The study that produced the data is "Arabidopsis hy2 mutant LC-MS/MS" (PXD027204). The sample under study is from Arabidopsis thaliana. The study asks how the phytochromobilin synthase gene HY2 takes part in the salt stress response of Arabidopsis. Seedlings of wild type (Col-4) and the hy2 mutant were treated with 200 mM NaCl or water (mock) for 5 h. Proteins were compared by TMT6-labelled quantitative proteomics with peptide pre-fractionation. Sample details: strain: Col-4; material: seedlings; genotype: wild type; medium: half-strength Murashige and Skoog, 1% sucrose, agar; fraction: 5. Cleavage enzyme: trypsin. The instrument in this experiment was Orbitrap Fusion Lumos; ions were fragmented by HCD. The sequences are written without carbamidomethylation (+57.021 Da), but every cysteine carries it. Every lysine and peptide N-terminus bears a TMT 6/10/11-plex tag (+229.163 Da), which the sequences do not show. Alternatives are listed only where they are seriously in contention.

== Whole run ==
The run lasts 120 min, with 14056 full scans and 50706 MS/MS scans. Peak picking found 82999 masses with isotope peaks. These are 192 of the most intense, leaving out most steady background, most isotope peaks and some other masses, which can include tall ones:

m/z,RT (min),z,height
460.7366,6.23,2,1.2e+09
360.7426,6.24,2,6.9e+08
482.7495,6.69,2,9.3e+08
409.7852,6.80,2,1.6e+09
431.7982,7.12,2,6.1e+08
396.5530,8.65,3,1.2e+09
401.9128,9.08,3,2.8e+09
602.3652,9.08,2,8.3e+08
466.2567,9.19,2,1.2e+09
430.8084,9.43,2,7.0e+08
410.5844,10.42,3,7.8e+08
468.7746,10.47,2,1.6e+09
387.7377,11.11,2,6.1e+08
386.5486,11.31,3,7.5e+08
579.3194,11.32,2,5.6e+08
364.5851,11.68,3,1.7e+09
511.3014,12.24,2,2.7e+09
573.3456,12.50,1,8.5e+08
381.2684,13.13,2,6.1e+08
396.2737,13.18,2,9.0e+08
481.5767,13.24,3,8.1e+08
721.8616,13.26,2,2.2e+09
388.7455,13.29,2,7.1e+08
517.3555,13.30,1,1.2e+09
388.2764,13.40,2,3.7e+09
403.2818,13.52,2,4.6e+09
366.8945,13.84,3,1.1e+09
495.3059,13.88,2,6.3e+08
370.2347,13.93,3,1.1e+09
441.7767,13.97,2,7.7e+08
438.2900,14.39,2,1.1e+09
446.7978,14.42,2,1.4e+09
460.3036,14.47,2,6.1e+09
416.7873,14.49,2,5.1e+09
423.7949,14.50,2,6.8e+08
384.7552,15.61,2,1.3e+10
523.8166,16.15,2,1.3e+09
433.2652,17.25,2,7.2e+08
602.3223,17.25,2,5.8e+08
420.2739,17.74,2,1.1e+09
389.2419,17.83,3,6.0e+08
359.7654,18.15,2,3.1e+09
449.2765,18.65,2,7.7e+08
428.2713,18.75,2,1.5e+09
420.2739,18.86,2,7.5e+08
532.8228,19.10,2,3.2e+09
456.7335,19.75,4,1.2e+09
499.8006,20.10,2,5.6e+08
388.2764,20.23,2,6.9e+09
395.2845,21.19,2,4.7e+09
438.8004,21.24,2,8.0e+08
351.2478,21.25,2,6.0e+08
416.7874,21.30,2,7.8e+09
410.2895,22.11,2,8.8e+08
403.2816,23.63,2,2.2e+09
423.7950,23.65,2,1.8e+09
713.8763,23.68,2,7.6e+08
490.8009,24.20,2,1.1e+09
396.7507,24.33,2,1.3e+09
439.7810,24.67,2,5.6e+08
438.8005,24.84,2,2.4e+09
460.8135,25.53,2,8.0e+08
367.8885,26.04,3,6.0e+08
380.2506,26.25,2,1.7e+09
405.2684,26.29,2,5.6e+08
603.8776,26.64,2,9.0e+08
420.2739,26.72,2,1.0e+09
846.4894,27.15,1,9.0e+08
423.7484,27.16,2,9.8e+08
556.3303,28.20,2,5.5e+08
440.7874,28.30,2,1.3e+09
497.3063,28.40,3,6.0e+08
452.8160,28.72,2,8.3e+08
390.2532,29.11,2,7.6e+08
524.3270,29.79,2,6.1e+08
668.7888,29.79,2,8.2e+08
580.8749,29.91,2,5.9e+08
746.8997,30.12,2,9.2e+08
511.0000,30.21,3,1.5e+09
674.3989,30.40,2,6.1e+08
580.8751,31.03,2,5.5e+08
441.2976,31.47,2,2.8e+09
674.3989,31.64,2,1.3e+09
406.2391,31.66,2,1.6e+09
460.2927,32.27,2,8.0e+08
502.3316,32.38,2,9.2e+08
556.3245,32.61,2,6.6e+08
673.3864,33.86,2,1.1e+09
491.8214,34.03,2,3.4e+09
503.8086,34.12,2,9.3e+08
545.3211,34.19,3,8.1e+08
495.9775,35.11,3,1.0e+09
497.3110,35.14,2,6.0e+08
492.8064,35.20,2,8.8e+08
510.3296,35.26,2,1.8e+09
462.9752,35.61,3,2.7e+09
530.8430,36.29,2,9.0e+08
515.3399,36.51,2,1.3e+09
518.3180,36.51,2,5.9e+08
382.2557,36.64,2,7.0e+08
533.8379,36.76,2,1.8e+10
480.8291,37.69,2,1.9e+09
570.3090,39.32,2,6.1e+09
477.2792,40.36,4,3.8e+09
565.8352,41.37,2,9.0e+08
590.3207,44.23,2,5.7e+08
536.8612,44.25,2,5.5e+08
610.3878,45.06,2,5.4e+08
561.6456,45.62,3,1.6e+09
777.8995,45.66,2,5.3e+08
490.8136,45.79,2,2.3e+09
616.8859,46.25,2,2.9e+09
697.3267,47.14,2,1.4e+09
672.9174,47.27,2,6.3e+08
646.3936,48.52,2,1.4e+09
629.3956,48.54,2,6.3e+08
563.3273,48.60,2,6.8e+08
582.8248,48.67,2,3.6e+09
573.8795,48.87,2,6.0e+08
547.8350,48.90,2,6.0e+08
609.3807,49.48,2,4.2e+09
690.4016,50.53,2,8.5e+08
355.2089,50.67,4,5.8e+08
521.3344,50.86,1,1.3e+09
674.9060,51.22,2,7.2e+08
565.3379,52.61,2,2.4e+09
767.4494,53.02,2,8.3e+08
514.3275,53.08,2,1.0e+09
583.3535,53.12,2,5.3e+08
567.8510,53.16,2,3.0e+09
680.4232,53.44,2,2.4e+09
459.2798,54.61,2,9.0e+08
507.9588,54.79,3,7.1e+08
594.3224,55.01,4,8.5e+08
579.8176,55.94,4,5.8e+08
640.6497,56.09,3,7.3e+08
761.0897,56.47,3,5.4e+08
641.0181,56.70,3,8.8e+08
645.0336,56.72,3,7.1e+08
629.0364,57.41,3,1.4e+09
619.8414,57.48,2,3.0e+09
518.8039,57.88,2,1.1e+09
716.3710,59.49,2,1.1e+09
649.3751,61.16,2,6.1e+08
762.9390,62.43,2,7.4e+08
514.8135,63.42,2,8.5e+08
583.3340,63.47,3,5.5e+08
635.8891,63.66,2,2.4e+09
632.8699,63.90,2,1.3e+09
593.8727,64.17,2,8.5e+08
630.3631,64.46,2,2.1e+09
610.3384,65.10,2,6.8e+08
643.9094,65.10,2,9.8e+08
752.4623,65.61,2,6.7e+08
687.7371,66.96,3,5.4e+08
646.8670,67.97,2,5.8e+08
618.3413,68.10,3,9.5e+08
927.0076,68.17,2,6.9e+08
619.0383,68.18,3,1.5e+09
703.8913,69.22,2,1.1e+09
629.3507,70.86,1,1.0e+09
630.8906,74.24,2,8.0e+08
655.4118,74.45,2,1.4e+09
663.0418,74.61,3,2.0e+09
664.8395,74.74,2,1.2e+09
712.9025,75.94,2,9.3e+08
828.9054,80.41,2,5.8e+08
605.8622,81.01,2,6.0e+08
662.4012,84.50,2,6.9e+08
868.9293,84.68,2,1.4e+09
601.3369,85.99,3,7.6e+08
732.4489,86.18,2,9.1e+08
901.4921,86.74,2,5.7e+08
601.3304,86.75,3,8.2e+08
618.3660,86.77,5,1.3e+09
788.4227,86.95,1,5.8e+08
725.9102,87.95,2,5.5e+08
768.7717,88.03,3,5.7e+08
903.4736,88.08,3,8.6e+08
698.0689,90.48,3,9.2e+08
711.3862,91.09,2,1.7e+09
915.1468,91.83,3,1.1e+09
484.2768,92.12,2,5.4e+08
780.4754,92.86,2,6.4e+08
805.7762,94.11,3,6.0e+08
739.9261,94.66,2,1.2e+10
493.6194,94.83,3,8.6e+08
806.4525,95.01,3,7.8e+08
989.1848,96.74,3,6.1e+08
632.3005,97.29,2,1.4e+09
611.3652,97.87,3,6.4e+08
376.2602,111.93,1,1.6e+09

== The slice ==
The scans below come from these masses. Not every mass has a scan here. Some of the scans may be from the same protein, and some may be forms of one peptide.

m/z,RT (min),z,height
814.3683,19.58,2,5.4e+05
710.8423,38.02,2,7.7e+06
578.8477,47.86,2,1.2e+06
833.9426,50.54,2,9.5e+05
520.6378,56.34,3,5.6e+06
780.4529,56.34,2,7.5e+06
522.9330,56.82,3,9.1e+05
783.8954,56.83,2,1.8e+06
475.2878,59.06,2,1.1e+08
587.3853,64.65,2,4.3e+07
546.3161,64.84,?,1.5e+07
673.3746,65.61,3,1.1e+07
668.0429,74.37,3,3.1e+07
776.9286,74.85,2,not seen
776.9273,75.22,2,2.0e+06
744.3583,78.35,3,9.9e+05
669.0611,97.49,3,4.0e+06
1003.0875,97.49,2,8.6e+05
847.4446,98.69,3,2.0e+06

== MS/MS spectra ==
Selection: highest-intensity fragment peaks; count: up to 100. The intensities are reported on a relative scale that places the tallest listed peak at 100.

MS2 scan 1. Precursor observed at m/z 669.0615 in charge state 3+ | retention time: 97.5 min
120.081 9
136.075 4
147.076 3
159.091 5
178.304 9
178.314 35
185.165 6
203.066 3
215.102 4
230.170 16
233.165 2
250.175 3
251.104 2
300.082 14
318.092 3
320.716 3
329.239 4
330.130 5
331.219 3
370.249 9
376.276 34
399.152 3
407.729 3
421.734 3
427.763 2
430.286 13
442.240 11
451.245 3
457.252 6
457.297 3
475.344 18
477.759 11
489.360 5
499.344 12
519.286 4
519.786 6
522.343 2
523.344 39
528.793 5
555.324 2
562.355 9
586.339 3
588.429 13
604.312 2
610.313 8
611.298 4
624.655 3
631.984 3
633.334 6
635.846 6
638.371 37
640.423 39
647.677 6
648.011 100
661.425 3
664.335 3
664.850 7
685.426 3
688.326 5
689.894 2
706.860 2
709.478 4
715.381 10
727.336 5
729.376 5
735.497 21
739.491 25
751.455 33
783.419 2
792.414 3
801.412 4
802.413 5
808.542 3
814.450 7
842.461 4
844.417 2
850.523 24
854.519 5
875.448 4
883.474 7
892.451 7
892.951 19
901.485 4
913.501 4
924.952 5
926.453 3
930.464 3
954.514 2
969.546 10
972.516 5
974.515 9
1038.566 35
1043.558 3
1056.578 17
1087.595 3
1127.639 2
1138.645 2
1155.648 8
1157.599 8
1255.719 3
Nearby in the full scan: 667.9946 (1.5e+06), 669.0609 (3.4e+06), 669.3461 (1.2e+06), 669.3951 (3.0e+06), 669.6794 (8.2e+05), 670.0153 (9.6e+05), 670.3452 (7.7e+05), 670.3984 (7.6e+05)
Likeliest peptide: VTPLVDDSVVIDFK
Confidence: 99%
Protein: Uncharacterized membrane protein At1g16860 (At1g16860, Q9FZ45)
Matched peaks: 376.276 (y1 +K) | 523.344 (y2 +F) | 638.371 (y3 +D) | 751.455 (y4 +I) | 850.523 (y5 +V) | 329.239 (b1 +V) | 430.286 (b2 +T) | 640.423 (b4 +PL) | 739.491 (b5 +V) | 854.519 (b6 +D) | 969.546 (b7 +D) | 1056.578 (b8 +S) | 1155.648 (b9 +V) | 1038.566 (b8-H2O) | 499.344 (a3) | 300.082 (internal DDS-H2O) | 318.092 (internal DDS) | 330.130 (internal VDD) | 120.081 (immonium F) | 230.170 (whole tag)

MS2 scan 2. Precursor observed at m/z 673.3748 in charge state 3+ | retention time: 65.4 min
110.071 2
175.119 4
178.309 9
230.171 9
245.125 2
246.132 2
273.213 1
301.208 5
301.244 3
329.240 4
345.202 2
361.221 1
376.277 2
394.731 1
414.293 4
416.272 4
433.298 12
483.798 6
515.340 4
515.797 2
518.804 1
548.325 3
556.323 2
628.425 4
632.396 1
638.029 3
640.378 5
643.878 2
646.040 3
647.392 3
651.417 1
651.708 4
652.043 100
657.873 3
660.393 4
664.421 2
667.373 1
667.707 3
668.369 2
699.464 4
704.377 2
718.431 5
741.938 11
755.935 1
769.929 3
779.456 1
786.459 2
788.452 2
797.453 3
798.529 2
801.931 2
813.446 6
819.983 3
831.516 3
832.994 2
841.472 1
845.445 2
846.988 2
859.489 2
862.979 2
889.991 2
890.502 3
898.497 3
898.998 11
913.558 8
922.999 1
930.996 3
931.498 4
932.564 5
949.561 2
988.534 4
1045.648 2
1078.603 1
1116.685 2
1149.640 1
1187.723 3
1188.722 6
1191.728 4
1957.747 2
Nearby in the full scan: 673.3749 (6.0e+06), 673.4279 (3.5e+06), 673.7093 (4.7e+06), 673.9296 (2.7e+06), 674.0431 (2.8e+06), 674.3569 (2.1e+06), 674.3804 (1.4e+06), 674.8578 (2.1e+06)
Likeliest peptide: VSPFQAEGLRPVM(+15.99)VSR
Confidence: 90%
Protein: Translocase of chloroplast 33, chloroplastic (TOC33, O23680)
Matched peaks: 175.119 (y1 +R) | 361.221 (y3 +VS) | 704.377 (y6 +PVM(+15.99)) | 515.797 (y9++ +GLR) | 801.931 (y14++) | 845.445 (y15++ +S) | 329.240 (b1 +V) | 416.272 (b2 +S) | 660.393 (b4 +PF) | 788.452 (b5 +Q) | 859.489 (b6 +A) | 988.534 (b7 +E) | 657.873 (b10++ +GLR) | 755.935 (b12++ +PV) | 245.125 (y2-NH3) | 640.378 (y6-CH4SO) | 483.798 (y9-CH4SO++) | 769.929 (y14-CH4SO++) | 813.446 (y15-CH4SO++) | 841.472 (b6-H2O) | 301.244 (a1) | 632.396 (a4) | 652.043 (precursor-CH4SO+++) | 667.373 (precursor-H2O+++) | 230.171 (whole tag) | 667.707 (precursor-H2O+++ iso1)

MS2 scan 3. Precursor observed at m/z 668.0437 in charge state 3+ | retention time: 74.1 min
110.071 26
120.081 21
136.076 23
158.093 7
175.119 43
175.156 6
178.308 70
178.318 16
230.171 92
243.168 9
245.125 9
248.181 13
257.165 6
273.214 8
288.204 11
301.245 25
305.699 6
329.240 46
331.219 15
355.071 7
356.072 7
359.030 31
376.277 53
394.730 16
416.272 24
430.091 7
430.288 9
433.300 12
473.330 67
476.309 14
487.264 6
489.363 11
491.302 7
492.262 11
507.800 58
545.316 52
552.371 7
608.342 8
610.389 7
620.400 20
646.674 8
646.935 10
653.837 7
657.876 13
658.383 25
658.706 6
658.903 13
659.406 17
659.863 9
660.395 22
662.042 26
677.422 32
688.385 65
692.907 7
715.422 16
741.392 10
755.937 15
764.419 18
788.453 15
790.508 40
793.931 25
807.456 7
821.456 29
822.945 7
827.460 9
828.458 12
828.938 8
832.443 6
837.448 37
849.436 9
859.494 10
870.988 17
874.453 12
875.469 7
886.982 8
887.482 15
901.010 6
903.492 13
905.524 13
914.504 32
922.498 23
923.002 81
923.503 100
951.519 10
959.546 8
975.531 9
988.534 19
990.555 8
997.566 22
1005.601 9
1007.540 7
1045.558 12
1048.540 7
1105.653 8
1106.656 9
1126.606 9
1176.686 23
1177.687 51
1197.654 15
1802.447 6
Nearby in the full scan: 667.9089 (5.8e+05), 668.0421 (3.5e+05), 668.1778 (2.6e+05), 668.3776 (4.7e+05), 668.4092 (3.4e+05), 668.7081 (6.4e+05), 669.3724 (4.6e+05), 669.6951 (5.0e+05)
Compared with scan 2, the neutral mass is about 15.99 Da lighter. The peaks in common include that scan's b2, b4, b5, b6, b7, b10++, b12++ and y1. Moved by the same mass, divided by the ion's charge: that scan's y6 to 688.385, y9++ to 507.800, y14++ to 793.931, y15++ to 837.448.
Likeliest peptide: VSPFQAEGLRPVMVSR
Confidence: 99%
Protein: Translocase of chloroplast 33, chloroplastic (TOC33, O23680)
Matched peaks: 175.119 (y1 +R) | 492.262 (y4 +MVS) | 688.385 (y6 +PV) | 507.800 (y9++ +GLR) | 793.931 (y14++) | 837.448 (y15++ +S) | 329.240 (b1 +V) | 416.272 (b2 +S) | 660.395 (b4 +PF) | 788.453 (b5 +Q) | 859.494 (b6 +A) | 988.534 (b7 +E) | 1045.558 (b8 +G) | 657.876 (b10++ +LR) | 755.937 (b12++ +PV) | 821.456 (b13++ +M) | 870.988 (b14++ +V) | 914.504 (b15++ +S) | 158.093 (y1-NH3) | 245.125 (y2-NH3) | 827.460 (y7-NH3) | 997.566 (y9-NH3) | 1126.606 (y10-NH3) | 1197.654 (y11-NH3) | 828.938 (y15-NH3++) | 301.245 (a1) | 662.042 (precursor-H2O+++) | 120.081 (immonium F) | 230.171 (whole tag)
Looks chimeric with: TVDLGPFK [z=2] - 376.277 (y1) | 430.288 (b2) | 545.316 (b3) | 620.400 (y3) | 677.422 (y4) | 715.422 (b5) | 790.508 (y5) | 959.546 (b7)

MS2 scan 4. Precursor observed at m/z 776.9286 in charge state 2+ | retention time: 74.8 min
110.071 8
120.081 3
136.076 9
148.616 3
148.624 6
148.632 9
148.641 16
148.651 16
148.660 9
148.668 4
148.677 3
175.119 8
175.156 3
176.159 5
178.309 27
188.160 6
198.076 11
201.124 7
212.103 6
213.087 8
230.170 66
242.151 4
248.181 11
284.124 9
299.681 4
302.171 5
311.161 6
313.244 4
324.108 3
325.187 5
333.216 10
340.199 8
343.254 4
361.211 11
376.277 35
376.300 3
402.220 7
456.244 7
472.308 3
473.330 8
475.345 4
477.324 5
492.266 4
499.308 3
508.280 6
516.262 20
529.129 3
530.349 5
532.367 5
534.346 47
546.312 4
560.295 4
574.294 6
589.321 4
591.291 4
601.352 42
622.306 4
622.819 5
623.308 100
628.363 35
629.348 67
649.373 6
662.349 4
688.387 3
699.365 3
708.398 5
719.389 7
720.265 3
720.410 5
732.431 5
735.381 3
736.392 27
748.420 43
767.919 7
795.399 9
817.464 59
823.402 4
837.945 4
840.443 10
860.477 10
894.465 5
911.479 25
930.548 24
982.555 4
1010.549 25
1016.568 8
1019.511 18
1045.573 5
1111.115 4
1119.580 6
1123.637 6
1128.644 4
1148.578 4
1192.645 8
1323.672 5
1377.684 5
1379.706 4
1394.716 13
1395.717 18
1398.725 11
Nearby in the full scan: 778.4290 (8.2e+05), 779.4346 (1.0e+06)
Likeliest peptide: MFDIPADGTK
Confidence: 99%
Protein: Uncharacterized membrane protein At1g16860 (At1g16860, Q9FZ45)
Matched peaks: 376.277 (y1 +K) | 477.324 (y2 +T) | 534.346 (y3 +G) | 649.373 (y4 +D) | 720.410 (y5 +A) | 817.464 (y6 +P) | 930.548 (y7 +I) | 1045.573 (y8 +D) | 1192.645 (y9 +F) | 361.211 (b1 +M) | 508.280 (b2 +F) | 623.308 (b3 +D) | 736.392 (b4 +I) | 1019.511 (b7 +PAD) | 333.216 (a1) | 708.398 (a4) | 767.919 (precursor-H2O++) | 284.124 (internal PAD) | 120.081 (immonium F) | 230.170 (whole tag)

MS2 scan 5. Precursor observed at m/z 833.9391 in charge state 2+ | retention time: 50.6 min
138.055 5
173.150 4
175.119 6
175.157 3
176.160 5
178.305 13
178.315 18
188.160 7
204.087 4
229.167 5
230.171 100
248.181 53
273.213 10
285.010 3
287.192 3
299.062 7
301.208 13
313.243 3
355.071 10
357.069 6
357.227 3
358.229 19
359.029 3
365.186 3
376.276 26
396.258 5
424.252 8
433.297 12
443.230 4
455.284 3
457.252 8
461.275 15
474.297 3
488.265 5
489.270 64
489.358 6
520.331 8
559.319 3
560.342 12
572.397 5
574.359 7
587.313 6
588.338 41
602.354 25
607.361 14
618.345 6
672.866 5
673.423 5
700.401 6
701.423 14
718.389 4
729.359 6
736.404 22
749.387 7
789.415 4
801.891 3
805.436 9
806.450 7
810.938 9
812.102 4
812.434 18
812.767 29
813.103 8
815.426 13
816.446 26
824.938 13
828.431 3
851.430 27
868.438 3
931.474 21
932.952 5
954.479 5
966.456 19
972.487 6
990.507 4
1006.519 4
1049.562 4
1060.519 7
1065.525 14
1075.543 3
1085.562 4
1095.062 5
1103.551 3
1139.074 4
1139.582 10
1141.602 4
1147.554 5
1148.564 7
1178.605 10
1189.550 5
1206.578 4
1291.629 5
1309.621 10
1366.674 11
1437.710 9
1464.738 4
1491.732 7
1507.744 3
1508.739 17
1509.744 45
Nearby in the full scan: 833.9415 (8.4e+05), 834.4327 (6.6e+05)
Likeliest peptide: AGMLVDDESSGK
Confidence: 99%
Protein: F7F22.4 (Q9SHN6)
Matched peaks: 376.276 (y1 +K) | 433.297 (y2 +G) | 520.331 (y3 +S) | 607.361 (y4 +S) | 736.404 (y5 +E) | 851.430 (y6 +D) | 966.456 (y7 +D) | 1065.525 (y8 +V) | 1178.605 (y9 +L) | 1366.674 (y11 +GM) | 301.208 (b1 +A) | 358.229 (b2 +G) | 489.270 (b3 +M) | 602.354 (b4 +L) | 701.423 (b5 +V) | 816.446 (b6 +D) | 931.474 (b7 +D) | 1060.519 (b8 +E) | 1147.554 (b9 +S) | 718.389 (y5-H2O) | 273.213 (a1) | 461.275 (a3) | 574.359 (a4) | 673.423 (a5) | 824.938 (precursor-H2O++) | 230.171 (whole tag) | 1148.564 (b9 iso1)

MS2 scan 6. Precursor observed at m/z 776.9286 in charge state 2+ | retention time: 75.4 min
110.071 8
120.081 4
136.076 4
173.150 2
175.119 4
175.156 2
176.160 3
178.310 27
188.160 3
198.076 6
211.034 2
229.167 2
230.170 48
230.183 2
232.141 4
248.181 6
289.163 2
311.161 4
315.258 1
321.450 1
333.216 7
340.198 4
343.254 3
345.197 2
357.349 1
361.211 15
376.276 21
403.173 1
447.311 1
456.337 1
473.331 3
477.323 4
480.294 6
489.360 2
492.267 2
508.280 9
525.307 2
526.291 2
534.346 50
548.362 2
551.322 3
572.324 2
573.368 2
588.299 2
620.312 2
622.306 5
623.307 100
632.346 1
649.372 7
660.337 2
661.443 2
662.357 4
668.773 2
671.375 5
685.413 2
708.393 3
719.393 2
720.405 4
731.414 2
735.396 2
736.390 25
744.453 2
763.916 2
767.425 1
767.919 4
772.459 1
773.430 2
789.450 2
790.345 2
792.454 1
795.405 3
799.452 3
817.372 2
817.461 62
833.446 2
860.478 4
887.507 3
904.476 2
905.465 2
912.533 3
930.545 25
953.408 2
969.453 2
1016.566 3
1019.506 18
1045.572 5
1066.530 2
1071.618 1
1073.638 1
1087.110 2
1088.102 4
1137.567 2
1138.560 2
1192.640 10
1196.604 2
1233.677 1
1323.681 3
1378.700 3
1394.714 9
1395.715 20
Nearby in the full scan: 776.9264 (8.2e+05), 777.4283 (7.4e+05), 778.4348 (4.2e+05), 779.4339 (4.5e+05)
The same precursor as scan 4. The peaks in common include scan 4's y2, y3, y4, y5, y6, y7, y8 and y9.
Likeliest peptide: MFDIPADGTK
Confidence: 99%
Protein: Uncharacterized membrane protein At1g16860 (At1g16860, Q9FZ45)
Matched peaks: 376.276 (y1 +K) | 477.323 (y2 +T) | 534.346 (y3 +G) | 649.372 (y4 +D) | 720.405 (y5 +A) | 817.461 (y6 +P) | 930.545 (y7 +I) | 1045.572 (y8 +D) | 1192.640 (y9 +F) | 361.211 (b1 +M) | 508.280 (b2 +F) | 623.307 (b3 +D) | 736.390 (b4 +I) | 833.446 (b5 +P) | 904.476 (b6 +A) | 1019.506 (b7 +D) | 632.346 (y4-NH3) | 799.452 (y6-H2O) | 912.533 (y7-H2O) | 333.216 (a1) | 708.393 (a4) | 767.919 (precursor-H2O++) | 120.081 (immonium F) | 230.170 (whole tag)

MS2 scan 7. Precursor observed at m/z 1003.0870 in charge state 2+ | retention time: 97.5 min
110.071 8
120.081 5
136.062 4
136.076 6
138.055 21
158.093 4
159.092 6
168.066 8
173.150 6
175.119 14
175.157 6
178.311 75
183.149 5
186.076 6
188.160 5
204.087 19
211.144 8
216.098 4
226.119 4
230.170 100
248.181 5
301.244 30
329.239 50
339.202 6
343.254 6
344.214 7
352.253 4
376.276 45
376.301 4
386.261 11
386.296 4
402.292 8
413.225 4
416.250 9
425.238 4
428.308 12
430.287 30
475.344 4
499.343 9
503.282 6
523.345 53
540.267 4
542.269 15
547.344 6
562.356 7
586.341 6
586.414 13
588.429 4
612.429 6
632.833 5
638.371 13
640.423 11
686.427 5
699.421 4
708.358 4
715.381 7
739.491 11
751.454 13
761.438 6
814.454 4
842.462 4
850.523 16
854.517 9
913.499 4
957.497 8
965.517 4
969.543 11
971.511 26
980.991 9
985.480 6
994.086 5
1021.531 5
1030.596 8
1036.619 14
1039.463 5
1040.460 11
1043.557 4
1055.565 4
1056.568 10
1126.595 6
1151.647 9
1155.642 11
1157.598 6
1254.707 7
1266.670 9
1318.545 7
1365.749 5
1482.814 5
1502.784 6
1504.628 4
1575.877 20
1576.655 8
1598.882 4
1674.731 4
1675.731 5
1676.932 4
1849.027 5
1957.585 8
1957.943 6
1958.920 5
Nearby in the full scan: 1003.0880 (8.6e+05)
The same neutral mass as scan 1, in a different charge state and at about the same time. Recurring here: that scan's b7, b8, b9, y1, y2, y3, y4 and y5.
Likeliest peptide: VTPLVDDSVVIDFK
Confidence: 99%
Protein: Uncharacterized membrane protein At1g16860 (At1g16860, Q9FZ45)
Matched peaks: 376.276 (y1 +K) | 523.345 (y2 +F) | 638.371 (y3 +D) | 751.454 (y4 +I) | 850.523 (y5 +V) | 1036.619 (y7 +SV) | 1151.647 (y8 +D) | 1266.670 (y9 +D) | 1365.749 (y10 +V) | 1575.877 (y12 +PL) | 1676.932 (y13 +T) | 329.239 (b1 +V) | 430.287 (b2 +T) | 640.423 (b4 +PL) | 739.491 (b5 +V) | 854.517 (b6 +D) | 969.543 (b7 +D) | 1056.568 (b8 +S) | 1155.642 (b9 +V) | 1254.707 (b10 +V) | 1482.814 (b12 +ID) | 301.244 (a1) | 402.292 (a2) | 499.343 (a3) | 612.429 (a4) | 994.086 (precursor-H2O++) | 425.238 (internal PLVD) | 540.267 (internal PLVDD) | 120.081 (immonium F) | 230.170 (whole tag)

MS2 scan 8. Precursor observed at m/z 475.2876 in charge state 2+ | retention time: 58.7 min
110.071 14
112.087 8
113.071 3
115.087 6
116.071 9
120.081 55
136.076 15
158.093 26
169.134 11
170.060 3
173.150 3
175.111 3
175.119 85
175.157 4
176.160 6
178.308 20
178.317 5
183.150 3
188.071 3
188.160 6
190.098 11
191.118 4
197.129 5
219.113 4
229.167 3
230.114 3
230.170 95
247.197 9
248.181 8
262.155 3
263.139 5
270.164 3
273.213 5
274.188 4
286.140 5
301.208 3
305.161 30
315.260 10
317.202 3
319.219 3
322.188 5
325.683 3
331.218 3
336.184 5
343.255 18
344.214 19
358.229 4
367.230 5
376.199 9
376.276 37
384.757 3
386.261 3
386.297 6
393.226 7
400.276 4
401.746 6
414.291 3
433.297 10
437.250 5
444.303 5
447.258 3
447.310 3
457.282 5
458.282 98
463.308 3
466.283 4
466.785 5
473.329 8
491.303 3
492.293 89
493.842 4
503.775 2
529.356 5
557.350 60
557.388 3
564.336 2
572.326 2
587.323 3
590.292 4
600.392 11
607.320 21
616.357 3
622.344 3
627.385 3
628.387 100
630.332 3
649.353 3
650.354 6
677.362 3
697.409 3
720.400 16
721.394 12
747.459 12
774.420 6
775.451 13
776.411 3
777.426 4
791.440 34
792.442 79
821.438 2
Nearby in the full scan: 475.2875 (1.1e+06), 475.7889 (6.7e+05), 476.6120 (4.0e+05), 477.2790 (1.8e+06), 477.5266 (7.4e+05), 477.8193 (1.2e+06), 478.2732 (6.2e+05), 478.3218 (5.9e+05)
Likeliest peptide: unidentified

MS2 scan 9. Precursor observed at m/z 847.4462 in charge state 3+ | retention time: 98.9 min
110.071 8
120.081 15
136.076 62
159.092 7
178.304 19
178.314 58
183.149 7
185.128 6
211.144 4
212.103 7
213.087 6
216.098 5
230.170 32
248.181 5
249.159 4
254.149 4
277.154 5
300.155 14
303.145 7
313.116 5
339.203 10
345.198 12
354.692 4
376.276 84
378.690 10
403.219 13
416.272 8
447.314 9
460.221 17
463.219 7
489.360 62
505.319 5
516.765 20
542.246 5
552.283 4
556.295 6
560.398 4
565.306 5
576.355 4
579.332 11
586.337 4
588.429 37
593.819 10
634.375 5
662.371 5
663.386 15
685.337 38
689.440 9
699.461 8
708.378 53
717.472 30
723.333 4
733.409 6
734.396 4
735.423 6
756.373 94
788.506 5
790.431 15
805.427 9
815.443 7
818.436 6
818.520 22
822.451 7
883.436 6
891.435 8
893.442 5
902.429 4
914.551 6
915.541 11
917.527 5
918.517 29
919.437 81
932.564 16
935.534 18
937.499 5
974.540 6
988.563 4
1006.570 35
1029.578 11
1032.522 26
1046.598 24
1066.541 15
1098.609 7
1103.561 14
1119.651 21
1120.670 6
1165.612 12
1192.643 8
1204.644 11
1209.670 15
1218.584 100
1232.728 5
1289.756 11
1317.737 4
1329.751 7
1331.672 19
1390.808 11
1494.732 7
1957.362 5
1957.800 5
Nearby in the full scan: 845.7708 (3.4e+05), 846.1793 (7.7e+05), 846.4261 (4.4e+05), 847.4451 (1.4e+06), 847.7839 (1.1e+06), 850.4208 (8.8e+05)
Likeliest peptide: DGPGEAYLADIYNNTEVLK
Confidence: 99%
Protein: Methylthioribose kinase (MTK, Q9C6D2)
Matched peaks: 376.276 (y1 +K) | 489.360 (y2 +L) | 588.429 (y3 +V) | 717.472 (y4 +E) | 818.520 (y5 +T) | 932.564 (y6 +N) | 1046.598 (y7 +N) | 1209.670 (y8 +Y) | 345.198 (b1 +D) | 556.295 (b4 +GPG) | 685.337 (b5 +E) | 756.373 (b6 +A) | 919.437 (b7 +Y) | 1032.522 (b8 +L) | 1103.561 (b9 +A) | 1218.584 (b10 +D) | 1331.672 (b11 +I) | 1494.732 (b12 +Y) | 699.461 (y4-H2O) | 914.551 (y6-H2O) | 915.541 (y6-NH3) | 1029.578 (y7-NH3) | 1192.643 (y8-NH3) | 185.128 (internal LA) | 212.103 (internal GPG) | 216.098 (internal NT) | 249.159 (internal YL-CO) | 277.154 (internal YL) | 300.155 (internal LAD) | 463.219 (internal YLAD) | 136.076 (immonium Y) | 230.170 (whole tag)

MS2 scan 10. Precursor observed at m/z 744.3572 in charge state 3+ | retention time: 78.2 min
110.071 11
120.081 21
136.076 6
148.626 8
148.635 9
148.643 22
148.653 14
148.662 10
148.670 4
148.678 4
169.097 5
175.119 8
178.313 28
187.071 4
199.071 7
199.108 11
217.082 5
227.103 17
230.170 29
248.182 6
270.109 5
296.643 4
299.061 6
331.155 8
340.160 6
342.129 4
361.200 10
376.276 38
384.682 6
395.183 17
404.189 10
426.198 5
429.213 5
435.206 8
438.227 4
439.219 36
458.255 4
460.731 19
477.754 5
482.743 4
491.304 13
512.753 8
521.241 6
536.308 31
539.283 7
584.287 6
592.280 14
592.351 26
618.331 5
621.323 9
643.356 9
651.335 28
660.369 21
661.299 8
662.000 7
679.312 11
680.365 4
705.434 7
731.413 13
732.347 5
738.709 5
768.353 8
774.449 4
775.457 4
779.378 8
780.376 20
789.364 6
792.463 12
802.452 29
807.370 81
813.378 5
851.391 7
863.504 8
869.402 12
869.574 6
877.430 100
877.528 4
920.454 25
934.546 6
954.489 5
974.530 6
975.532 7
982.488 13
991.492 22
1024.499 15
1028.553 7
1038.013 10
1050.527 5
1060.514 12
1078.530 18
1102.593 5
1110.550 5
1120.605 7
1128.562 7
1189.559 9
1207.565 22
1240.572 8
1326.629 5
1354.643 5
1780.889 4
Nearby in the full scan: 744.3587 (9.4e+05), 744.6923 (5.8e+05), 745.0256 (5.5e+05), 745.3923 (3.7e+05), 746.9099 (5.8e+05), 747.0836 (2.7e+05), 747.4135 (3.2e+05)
Likeliest peptide: MCASQLASEFPEDCK
Confidence: 99%
Protein: F7F22.4 (Q9SHN6)
Matched peaks: 376.276 (y1 +K) | 536.308 (y2 +C) | 651.335 (y3 +D) | 780.376 (y4 +E) | 877.430 (y5 +P) | 439.219 (y5++) | 1024.499 (y6 +F) | 512.753 (y6++) | 1240.572 (y8 +SE) | 521.241 (b2 +MC) | 592.280 (b3 +A) | 679.312 (b4 +S) | 807.370 (b5 +Q) | 920.454 (b6 +L) | 991.492 (b7 +A) | 1078.530 (b8 +S) | 1207.565 (b9 +E) | 1354.643 (b10 +F) | 661.299 (b4-H2O) | 789.364 (b5-H2O) | 1060.514 (b8-H2O) | 1189.559 (b9-H2O) | 779.378 (a5) | 1050.527 (a8) | 199.071 (internal SE-H2O) | 199.108 (internal PE-CO) | 217.082 (internal SE) | 227.103 (internal PE) | 342.129 (internal PED) | 120.081 (immonium F) | 230.170 (whole tag)

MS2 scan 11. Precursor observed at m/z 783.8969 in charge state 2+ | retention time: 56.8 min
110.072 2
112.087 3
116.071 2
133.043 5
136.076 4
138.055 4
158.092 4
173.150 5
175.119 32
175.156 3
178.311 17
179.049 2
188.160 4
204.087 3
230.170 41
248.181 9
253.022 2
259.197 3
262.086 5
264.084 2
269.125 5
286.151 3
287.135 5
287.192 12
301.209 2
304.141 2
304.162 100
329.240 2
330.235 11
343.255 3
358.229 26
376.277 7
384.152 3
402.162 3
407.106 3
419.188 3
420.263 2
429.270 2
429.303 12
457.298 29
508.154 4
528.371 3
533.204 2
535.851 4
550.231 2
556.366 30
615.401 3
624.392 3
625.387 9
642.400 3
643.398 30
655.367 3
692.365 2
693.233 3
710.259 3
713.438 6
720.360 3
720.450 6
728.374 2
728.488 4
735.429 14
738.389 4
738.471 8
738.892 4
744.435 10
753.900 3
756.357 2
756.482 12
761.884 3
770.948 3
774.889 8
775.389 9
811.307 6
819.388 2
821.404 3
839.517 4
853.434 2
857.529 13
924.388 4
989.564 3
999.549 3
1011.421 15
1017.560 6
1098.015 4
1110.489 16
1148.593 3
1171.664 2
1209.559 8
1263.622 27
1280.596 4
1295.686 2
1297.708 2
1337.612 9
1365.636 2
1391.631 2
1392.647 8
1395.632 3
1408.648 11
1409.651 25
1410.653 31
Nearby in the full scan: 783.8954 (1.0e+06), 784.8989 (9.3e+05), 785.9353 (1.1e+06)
Likeliest peptide: GAVVSITCMDER
Confidence: 99%
Protein: Pollen Ole e 1 allergen and extensin family protein (At3g09925, A0A654F5M4)
Matched peaks: 175.119 (y1 +R) | 304.162 (y2 +E) | 419.188 (y3 +D) | 550.231 (y4 +M) | 710.259 (y5 +C) | 811.307 (y6 +T) | 924.388 (y7 +I) | 1011.421 (y8 +S) | 1110.489 (y9 +V) | 1209.559 (y10 +V) | 1280.596 (y11 +A) | 287.192 (b1 +G) | 358.229 (b2 +A) | 457.298 (b3 +V) | 556.366 (b4 +V) | 643.398 (b5 +S) | 756.482 (b6 +I) | 857.529 (b7 +T) | 1017.560 (b8 +C) | 1148.593 (b9 +M) | 1263.622 (b10 +D) | 158.092 (y1-NH3) | 286.151 (y2-H2O) | 287.135 (y2-NH3) | 402.162 (y3-NH3) | 533.204 (y4-NH3) | 693.233 (y5-NH3) | 625.387 (b5-H2O) | 738.471 (b6-H2O) | 839.517 (b7-H2O) | 999.549 (b8-H2O) | 259.197 (a1) | 330.235 (a2) | 429.303 (a3) | 528.371 (a4) | 615.401 (a5) | 728.488 (a6) | 989.564 (a8) | 774.889 (precursor-H2O++) | 262.086 (internal TC) | 407.106 (internal CMD) | 508.154 (internal TCMD) | 112.087 (immonium R-NH3) | 133.043 (immonium C(cam)) | 230.170 (whole tag) | 775.389 (precursor-H2O++ iso1)

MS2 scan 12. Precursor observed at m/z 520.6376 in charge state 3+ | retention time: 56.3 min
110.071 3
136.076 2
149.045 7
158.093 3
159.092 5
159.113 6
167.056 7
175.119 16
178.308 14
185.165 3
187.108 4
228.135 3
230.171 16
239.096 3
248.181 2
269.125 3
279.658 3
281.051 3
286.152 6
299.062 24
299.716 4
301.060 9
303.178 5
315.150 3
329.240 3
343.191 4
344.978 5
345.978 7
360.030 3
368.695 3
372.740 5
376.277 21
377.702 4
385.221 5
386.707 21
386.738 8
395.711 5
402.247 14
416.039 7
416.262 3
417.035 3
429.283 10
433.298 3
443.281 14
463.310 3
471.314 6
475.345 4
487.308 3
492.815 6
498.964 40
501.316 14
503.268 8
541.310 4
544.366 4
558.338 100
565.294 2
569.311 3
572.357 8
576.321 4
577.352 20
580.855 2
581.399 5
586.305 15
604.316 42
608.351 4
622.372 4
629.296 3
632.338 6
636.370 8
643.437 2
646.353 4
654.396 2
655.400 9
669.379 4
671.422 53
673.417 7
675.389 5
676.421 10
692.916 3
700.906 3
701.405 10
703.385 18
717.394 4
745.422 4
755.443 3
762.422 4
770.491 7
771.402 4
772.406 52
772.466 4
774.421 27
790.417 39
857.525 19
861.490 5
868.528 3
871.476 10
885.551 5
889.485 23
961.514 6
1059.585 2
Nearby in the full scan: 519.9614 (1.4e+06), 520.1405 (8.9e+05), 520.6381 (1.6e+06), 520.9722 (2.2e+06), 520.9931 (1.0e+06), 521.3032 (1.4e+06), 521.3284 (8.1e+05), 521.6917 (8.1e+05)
Likeliest peptide: EGSTVSVIGVVQR
Confidence: 99%
Protein: Uncharacterized membrane protein At1g16860 (At1g16860, Q9FZ45)
Matched peaks: 175.119 (y1 +R) | 303.178 (y2 +Q) | 402.247 (y3 +V) | 501.316 (y4 +V) | 558.338 (y5 +G) | 671.422 (y6 +I) | 770.491 (y7 +V) | 857.525 (y8 +S) | 503.268 (b3 +EGS) | 604.316 (b4 +T) | 703.385 (b5 +V) | 790.417 (b6 +S) | 889.485 (b7 +V) | 1059.585 (b9 +IG) | 158.093 (y1-NH3) | 286.152 (y2-NH3) | 385.221 (y3-NH3) | 541.310 (y5-NH3) | 654.396 (y6-NH3) | 586.305 (b4-H2O) | 772.406 (b6-H2O) | 871.476 (b7-H2O) | 576.321 (a4) | 675.389 (a5) | 762.422 (a6) | 861.490 (a7) | 159.113 (internal VS-CO) | 187.108 (internal VS) | 228.135 (internal VQ) | 230.171 (whole tag)

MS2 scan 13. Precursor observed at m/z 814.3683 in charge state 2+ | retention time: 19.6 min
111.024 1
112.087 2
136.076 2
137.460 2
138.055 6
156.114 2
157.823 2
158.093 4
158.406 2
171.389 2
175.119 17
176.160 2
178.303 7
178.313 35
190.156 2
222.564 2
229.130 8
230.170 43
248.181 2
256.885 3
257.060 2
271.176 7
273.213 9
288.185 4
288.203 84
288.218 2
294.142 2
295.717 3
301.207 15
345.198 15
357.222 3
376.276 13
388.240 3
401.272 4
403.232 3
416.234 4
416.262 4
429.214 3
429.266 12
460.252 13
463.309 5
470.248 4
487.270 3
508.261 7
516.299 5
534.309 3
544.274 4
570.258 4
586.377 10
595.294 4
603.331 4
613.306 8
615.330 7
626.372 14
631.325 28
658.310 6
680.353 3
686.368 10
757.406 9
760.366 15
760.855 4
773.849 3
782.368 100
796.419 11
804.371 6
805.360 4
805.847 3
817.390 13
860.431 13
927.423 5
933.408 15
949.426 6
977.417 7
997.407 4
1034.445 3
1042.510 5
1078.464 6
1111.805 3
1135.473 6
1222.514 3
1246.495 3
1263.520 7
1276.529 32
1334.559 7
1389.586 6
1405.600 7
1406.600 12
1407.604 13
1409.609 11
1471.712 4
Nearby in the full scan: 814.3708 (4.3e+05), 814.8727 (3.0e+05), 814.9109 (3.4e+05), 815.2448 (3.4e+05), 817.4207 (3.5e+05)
Likeliest peptide: AQSDEGCTM(+15.99)DLR
Confidence: 99%
Protein: hypothetical protein (AT9943_LOCUS5114, A0A7G2E5D7)
Matched peaks: 175.119 (y1 +R) | 288.203 (y2 +L) | 403.232 (y3 +D) | 997.407 (y8) | 301.207 (b1 +A) | 429.266 (b2 +Q) | 516.299 (b3 +S) | 631.325 (b4 +D) | 760.366 (b5 +E) | 817.390 (b6 +G) | 977.417 (b7 +C) | 1078.464 (b8 +T) | 158.093 (y1-NH3) | 271.176 (y2-NH3) | 804.371 (y7-CH4SO) | 933.408 (y8-CH4SO) | 1135.473 (y10-CH4SO) | 1263.520 (y11-CH4SO) | 1276.529 (b10-CH4SO) | 273.213 (a1) | 401.272 (a2) | 603.331 (a4) | 949.426 (a7) | 782.368 (precursor-CH4SO++) | 805.360 (precursor-H2O++) | 805.847 (precursor-NH3++) | 112.087 (immonium R-NH3) | 230.170 (whole tag)

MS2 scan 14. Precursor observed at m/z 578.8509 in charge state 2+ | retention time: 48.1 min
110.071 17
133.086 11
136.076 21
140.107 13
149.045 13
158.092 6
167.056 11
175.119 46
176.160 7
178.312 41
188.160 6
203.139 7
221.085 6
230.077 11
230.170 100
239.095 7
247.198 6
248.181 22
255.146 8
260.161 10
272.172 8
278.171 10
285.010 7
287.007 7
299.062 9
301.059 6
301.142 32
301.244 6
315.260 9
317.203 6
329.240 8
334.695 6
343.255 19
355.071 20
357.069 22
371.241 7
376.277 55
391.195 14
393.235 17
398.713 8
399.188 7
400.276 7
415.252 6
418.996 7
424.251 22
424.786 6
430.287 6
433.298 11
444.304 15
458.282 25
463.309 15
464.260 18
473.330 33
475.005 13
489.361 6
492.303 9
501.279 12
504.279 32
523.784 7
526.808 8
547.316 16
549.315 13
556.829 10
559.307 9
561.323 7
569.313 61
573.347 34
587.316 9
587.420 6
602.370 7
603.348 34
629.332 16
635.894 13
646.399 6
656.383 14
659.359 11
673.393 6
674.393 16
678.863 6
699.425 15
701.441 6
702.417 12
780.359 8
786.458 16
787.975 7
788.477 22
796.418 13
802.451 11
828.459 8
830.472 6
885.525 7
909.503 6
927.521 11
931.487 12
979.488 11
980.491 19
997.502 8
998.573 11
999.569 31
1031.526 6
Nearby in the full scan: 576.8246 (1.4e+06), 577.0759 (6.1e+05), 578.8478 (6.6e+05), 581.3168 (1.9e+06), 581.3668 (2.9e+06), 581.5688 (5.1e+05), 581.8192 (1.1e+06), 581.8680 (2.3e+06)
Likeliest peptide: VTLNEVPR
Confidence: 60%
Protein: ASI1-immunoprecipitated protein 2 (AIPP2, F4IYH6), if the peptide is right
Matched peaks: 175.119 (y1 +R) | 272.172 (y2 +P) | 371.241 (y3 +V) | 828.459 (y7) | 329.240 (b1 +V) | 430.287 (b2 +T) | 786.458 (b5 +LNE) | 885.525 (b6 +V) | 158.092 (y1-NH3) | 255.146 (y2-NH3) | 301.244 (a1) | 230.170 (whole tag)

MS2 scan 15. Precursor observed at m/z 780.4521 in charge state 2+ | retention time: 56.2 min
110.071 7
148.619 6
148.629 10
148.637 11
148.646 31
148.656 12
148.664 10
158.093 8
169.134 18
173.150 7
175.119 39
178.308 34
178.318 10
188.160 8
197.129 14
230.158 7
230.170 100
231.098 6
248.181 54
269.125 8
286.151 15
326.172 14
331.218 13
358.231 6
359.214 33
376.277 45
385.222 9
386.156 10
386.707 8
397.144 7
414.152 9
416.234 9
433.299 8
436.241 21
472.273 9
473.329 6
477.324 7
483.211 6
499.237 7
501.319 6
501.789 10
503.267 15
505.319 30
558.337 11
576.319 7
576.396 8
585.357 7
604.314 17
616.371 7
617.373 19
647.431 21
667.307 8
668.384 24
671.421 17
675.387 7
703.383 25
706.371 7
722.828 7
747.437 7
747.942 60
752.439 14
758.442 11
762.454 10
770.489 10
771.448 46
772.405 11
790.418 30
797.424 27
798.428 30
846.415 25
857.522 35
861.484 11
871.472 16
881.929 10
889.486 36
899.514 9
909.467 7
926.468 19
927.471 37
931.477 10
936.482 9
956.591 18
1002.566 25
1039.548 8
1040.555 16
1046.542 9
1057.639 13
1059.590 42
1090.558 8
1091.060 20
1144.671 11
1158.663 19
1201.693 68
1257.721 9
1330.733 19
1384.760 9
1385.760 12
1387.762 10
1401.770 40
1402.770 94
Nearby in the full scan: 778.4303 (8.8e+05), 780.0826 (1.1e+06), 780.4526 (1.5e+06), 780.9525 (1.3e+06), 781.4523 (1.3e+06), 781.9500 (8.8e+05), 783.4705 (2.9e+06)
Same neutral mass as scan 12, at another charge and at about the same time. Recurring here: scan 12's b7, b9, y1, y4, y5, y6, y7 and y8.
Likeliest peptide: EGSTVSVIGVVQR
Confidence: 99%
Protein: Uncharacterized membrane protein At1g16860 (At1g16860, Q9FZ45)
Matched peaks: 175.119 (y1 +R) | 501.319 (y4 +VVQ) | 558.337 (y5 +G) | 671.421 (y6 +I) | 770.489 (y7 +V) | 857.522 (y8 +S) | 956.591 (y9 +V) | 1057.639 (y10 +T) | 1144.671 (y11 +S) | 1201.693 (y12 +G) | 359.214 (b1 +E) | 416.234 (b2 +G) | 503.267 (b3 +S) | 604.314 (b4 +T) | 703.383 (b5 +V) | 790.418 (b6 +S) | 889.486 (b7 +V) | 1002.566 (b8 +I) | 1059.590 (b9 +G) | 1158.663 (b10 +V) | 1257.721 (b11 +V) | 158.093 (y1-NH3) | 286.151 (y2-NH3) | 385.222 (y3-NH3) | 772.405 (b6-H2O) | 871.472 (b7-H2O) | 331.218 (a1) | 576.319 (a4) | 675.387 (a5) | 861.484 (a7) | 771.448 (precursor-H2O++) | 230.170 (whole tag)

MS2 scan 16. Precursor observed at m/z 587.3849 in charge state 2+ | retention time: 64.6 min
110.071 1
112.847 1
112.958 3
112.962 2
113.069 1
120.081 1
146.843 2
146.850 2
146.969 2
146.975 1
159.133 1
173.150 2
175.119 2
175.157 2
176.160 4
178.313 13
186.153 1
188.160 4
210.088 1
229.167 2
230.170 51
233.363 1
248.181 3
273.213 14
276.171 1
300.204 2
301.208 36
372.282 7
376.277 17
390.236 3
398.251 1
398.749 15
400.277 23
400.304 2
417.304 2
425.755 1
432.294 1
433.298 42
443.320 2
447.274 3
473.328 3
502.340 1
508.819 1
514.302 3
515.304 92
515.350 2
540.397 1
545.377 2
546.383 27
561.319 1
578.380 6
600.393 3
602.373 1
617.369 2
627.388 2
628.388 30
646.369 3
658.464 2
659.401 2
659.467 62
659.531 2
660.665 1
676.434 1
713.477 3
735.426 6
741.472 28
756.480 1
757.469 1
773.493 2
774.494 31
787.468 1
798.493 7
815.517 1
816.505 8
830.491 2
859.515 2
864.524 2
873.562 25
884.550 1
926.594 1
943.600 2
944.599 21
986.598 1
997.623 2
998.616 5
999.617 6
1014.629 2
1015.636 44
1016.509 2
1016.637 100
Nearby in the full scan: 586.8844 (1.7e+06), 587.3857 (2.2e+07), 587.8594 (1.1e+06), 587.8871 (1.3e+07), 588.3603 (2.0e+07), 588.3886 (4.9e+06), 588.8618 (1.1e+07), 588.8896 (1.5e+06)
Likeliest peptide: AVDLLGK
Confidence: 50%
Also possible: AVDILGK (prob. 50%)
Protein: ATP synthase protein YMF19 (YMF19, P93303) (or a close relative)
Matched peaks under the best match: 376.277 (y1 +K) | 433.298 (y2 +G) | 546.383 (y3 +L) | 659.467 (y4 +L) | 774.494 (y5 +D) | 873.562 (y6 +V) | 301.208 (b1 +A) | 400.277 (b2 +V) | 515.304 (b3 +D) | 628.388 (b4 +L) | 741.472 (b5 +L) | 798.493 (b6 +G) | 756.480 (y5-H2O) | 757.469 (y5-NH3) | 273.213 (a1) | 372.282 (a2) | 600.393 (a4) | 713.477 (a5) | 578.380 (precursor-H2O++) | 230.170 (whole tag)

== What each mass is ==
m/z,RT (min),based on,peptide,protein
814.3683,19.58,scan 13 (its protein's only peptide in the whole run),AQSDEGCTM(+15.99)DLR,hypothetical protein (A0A7G2E5D7) (rests on one peptide)
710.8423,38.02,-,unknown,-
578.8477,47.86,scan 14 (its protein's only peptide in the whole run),VTLNEVPR (uncertain),"AIPP2, if the peptide is right (rests on one peptide)"
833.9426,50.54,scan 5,AGMLVDDESSGK,F7F22.4 (Q9SHN6)
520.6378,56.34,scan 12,EGSTVSVIGVVQR,At1g16860
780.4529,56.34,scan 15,EGSTVSVIGVVQR,At1g16860
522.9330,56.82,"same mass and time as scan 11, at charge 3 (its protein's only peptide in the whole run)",GAVVSITCMDER,Pollen Ole e 1 allergen and extensin family protein (A0A654F5M4) (rests on one peptide)
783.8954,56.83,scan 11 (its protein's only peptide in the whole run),GAVVSITCMDER,Pollen Ole e 1 allergen and extensin family protein (A0A654F5M4) (rests on one peptide)
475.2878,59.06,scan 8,unknown,-
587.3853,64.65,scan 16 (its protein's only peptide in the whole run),AVDLLGK (I or L uncertain),YMF19 (or a close relative) (rests on one peptide)
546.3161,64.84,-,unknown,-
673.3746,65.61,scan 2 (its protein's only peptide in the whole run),VSPFQAEGLRPVM(+15.99)VSR,TOC33 (rests on one peptide)
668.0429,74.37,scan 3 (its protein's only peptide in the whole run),VSPFQAEGLRPVMVSR,TOC33 (rests on one peptide)
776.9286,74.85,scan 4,MFDIPADGTK,At1g16860
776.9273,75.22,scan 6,MFDIPADGTK,At1g16860
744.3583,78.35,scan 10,MCASQLASEFPEDCK,F7F22.4 (Q9SHN6)
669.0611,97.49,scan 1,VTPLVDDSVVIDFK,At1g16860
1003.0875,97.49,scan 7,VTPLVDDSVVIDFK,At1g16860
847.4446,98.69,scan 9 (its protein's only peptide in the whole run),DGPGEAYLADIYNNTEVLK,MTK (rests on one peptide)

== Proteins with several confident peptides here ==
- Scans 1, 4, 6, 7, 12 and 15: 3 peptides of Uncharacterized membrane protein At1g16860 (At1g16860, Q9FZ45). These scans cover residues 51-60, 367-380 and 415-427 of its 474 residues.
- Scans 5 and 10: 2 peptides of F7F22.4 (Q9SHN6). These scans cover residues 205-219 and 232-243 of its 813 residues.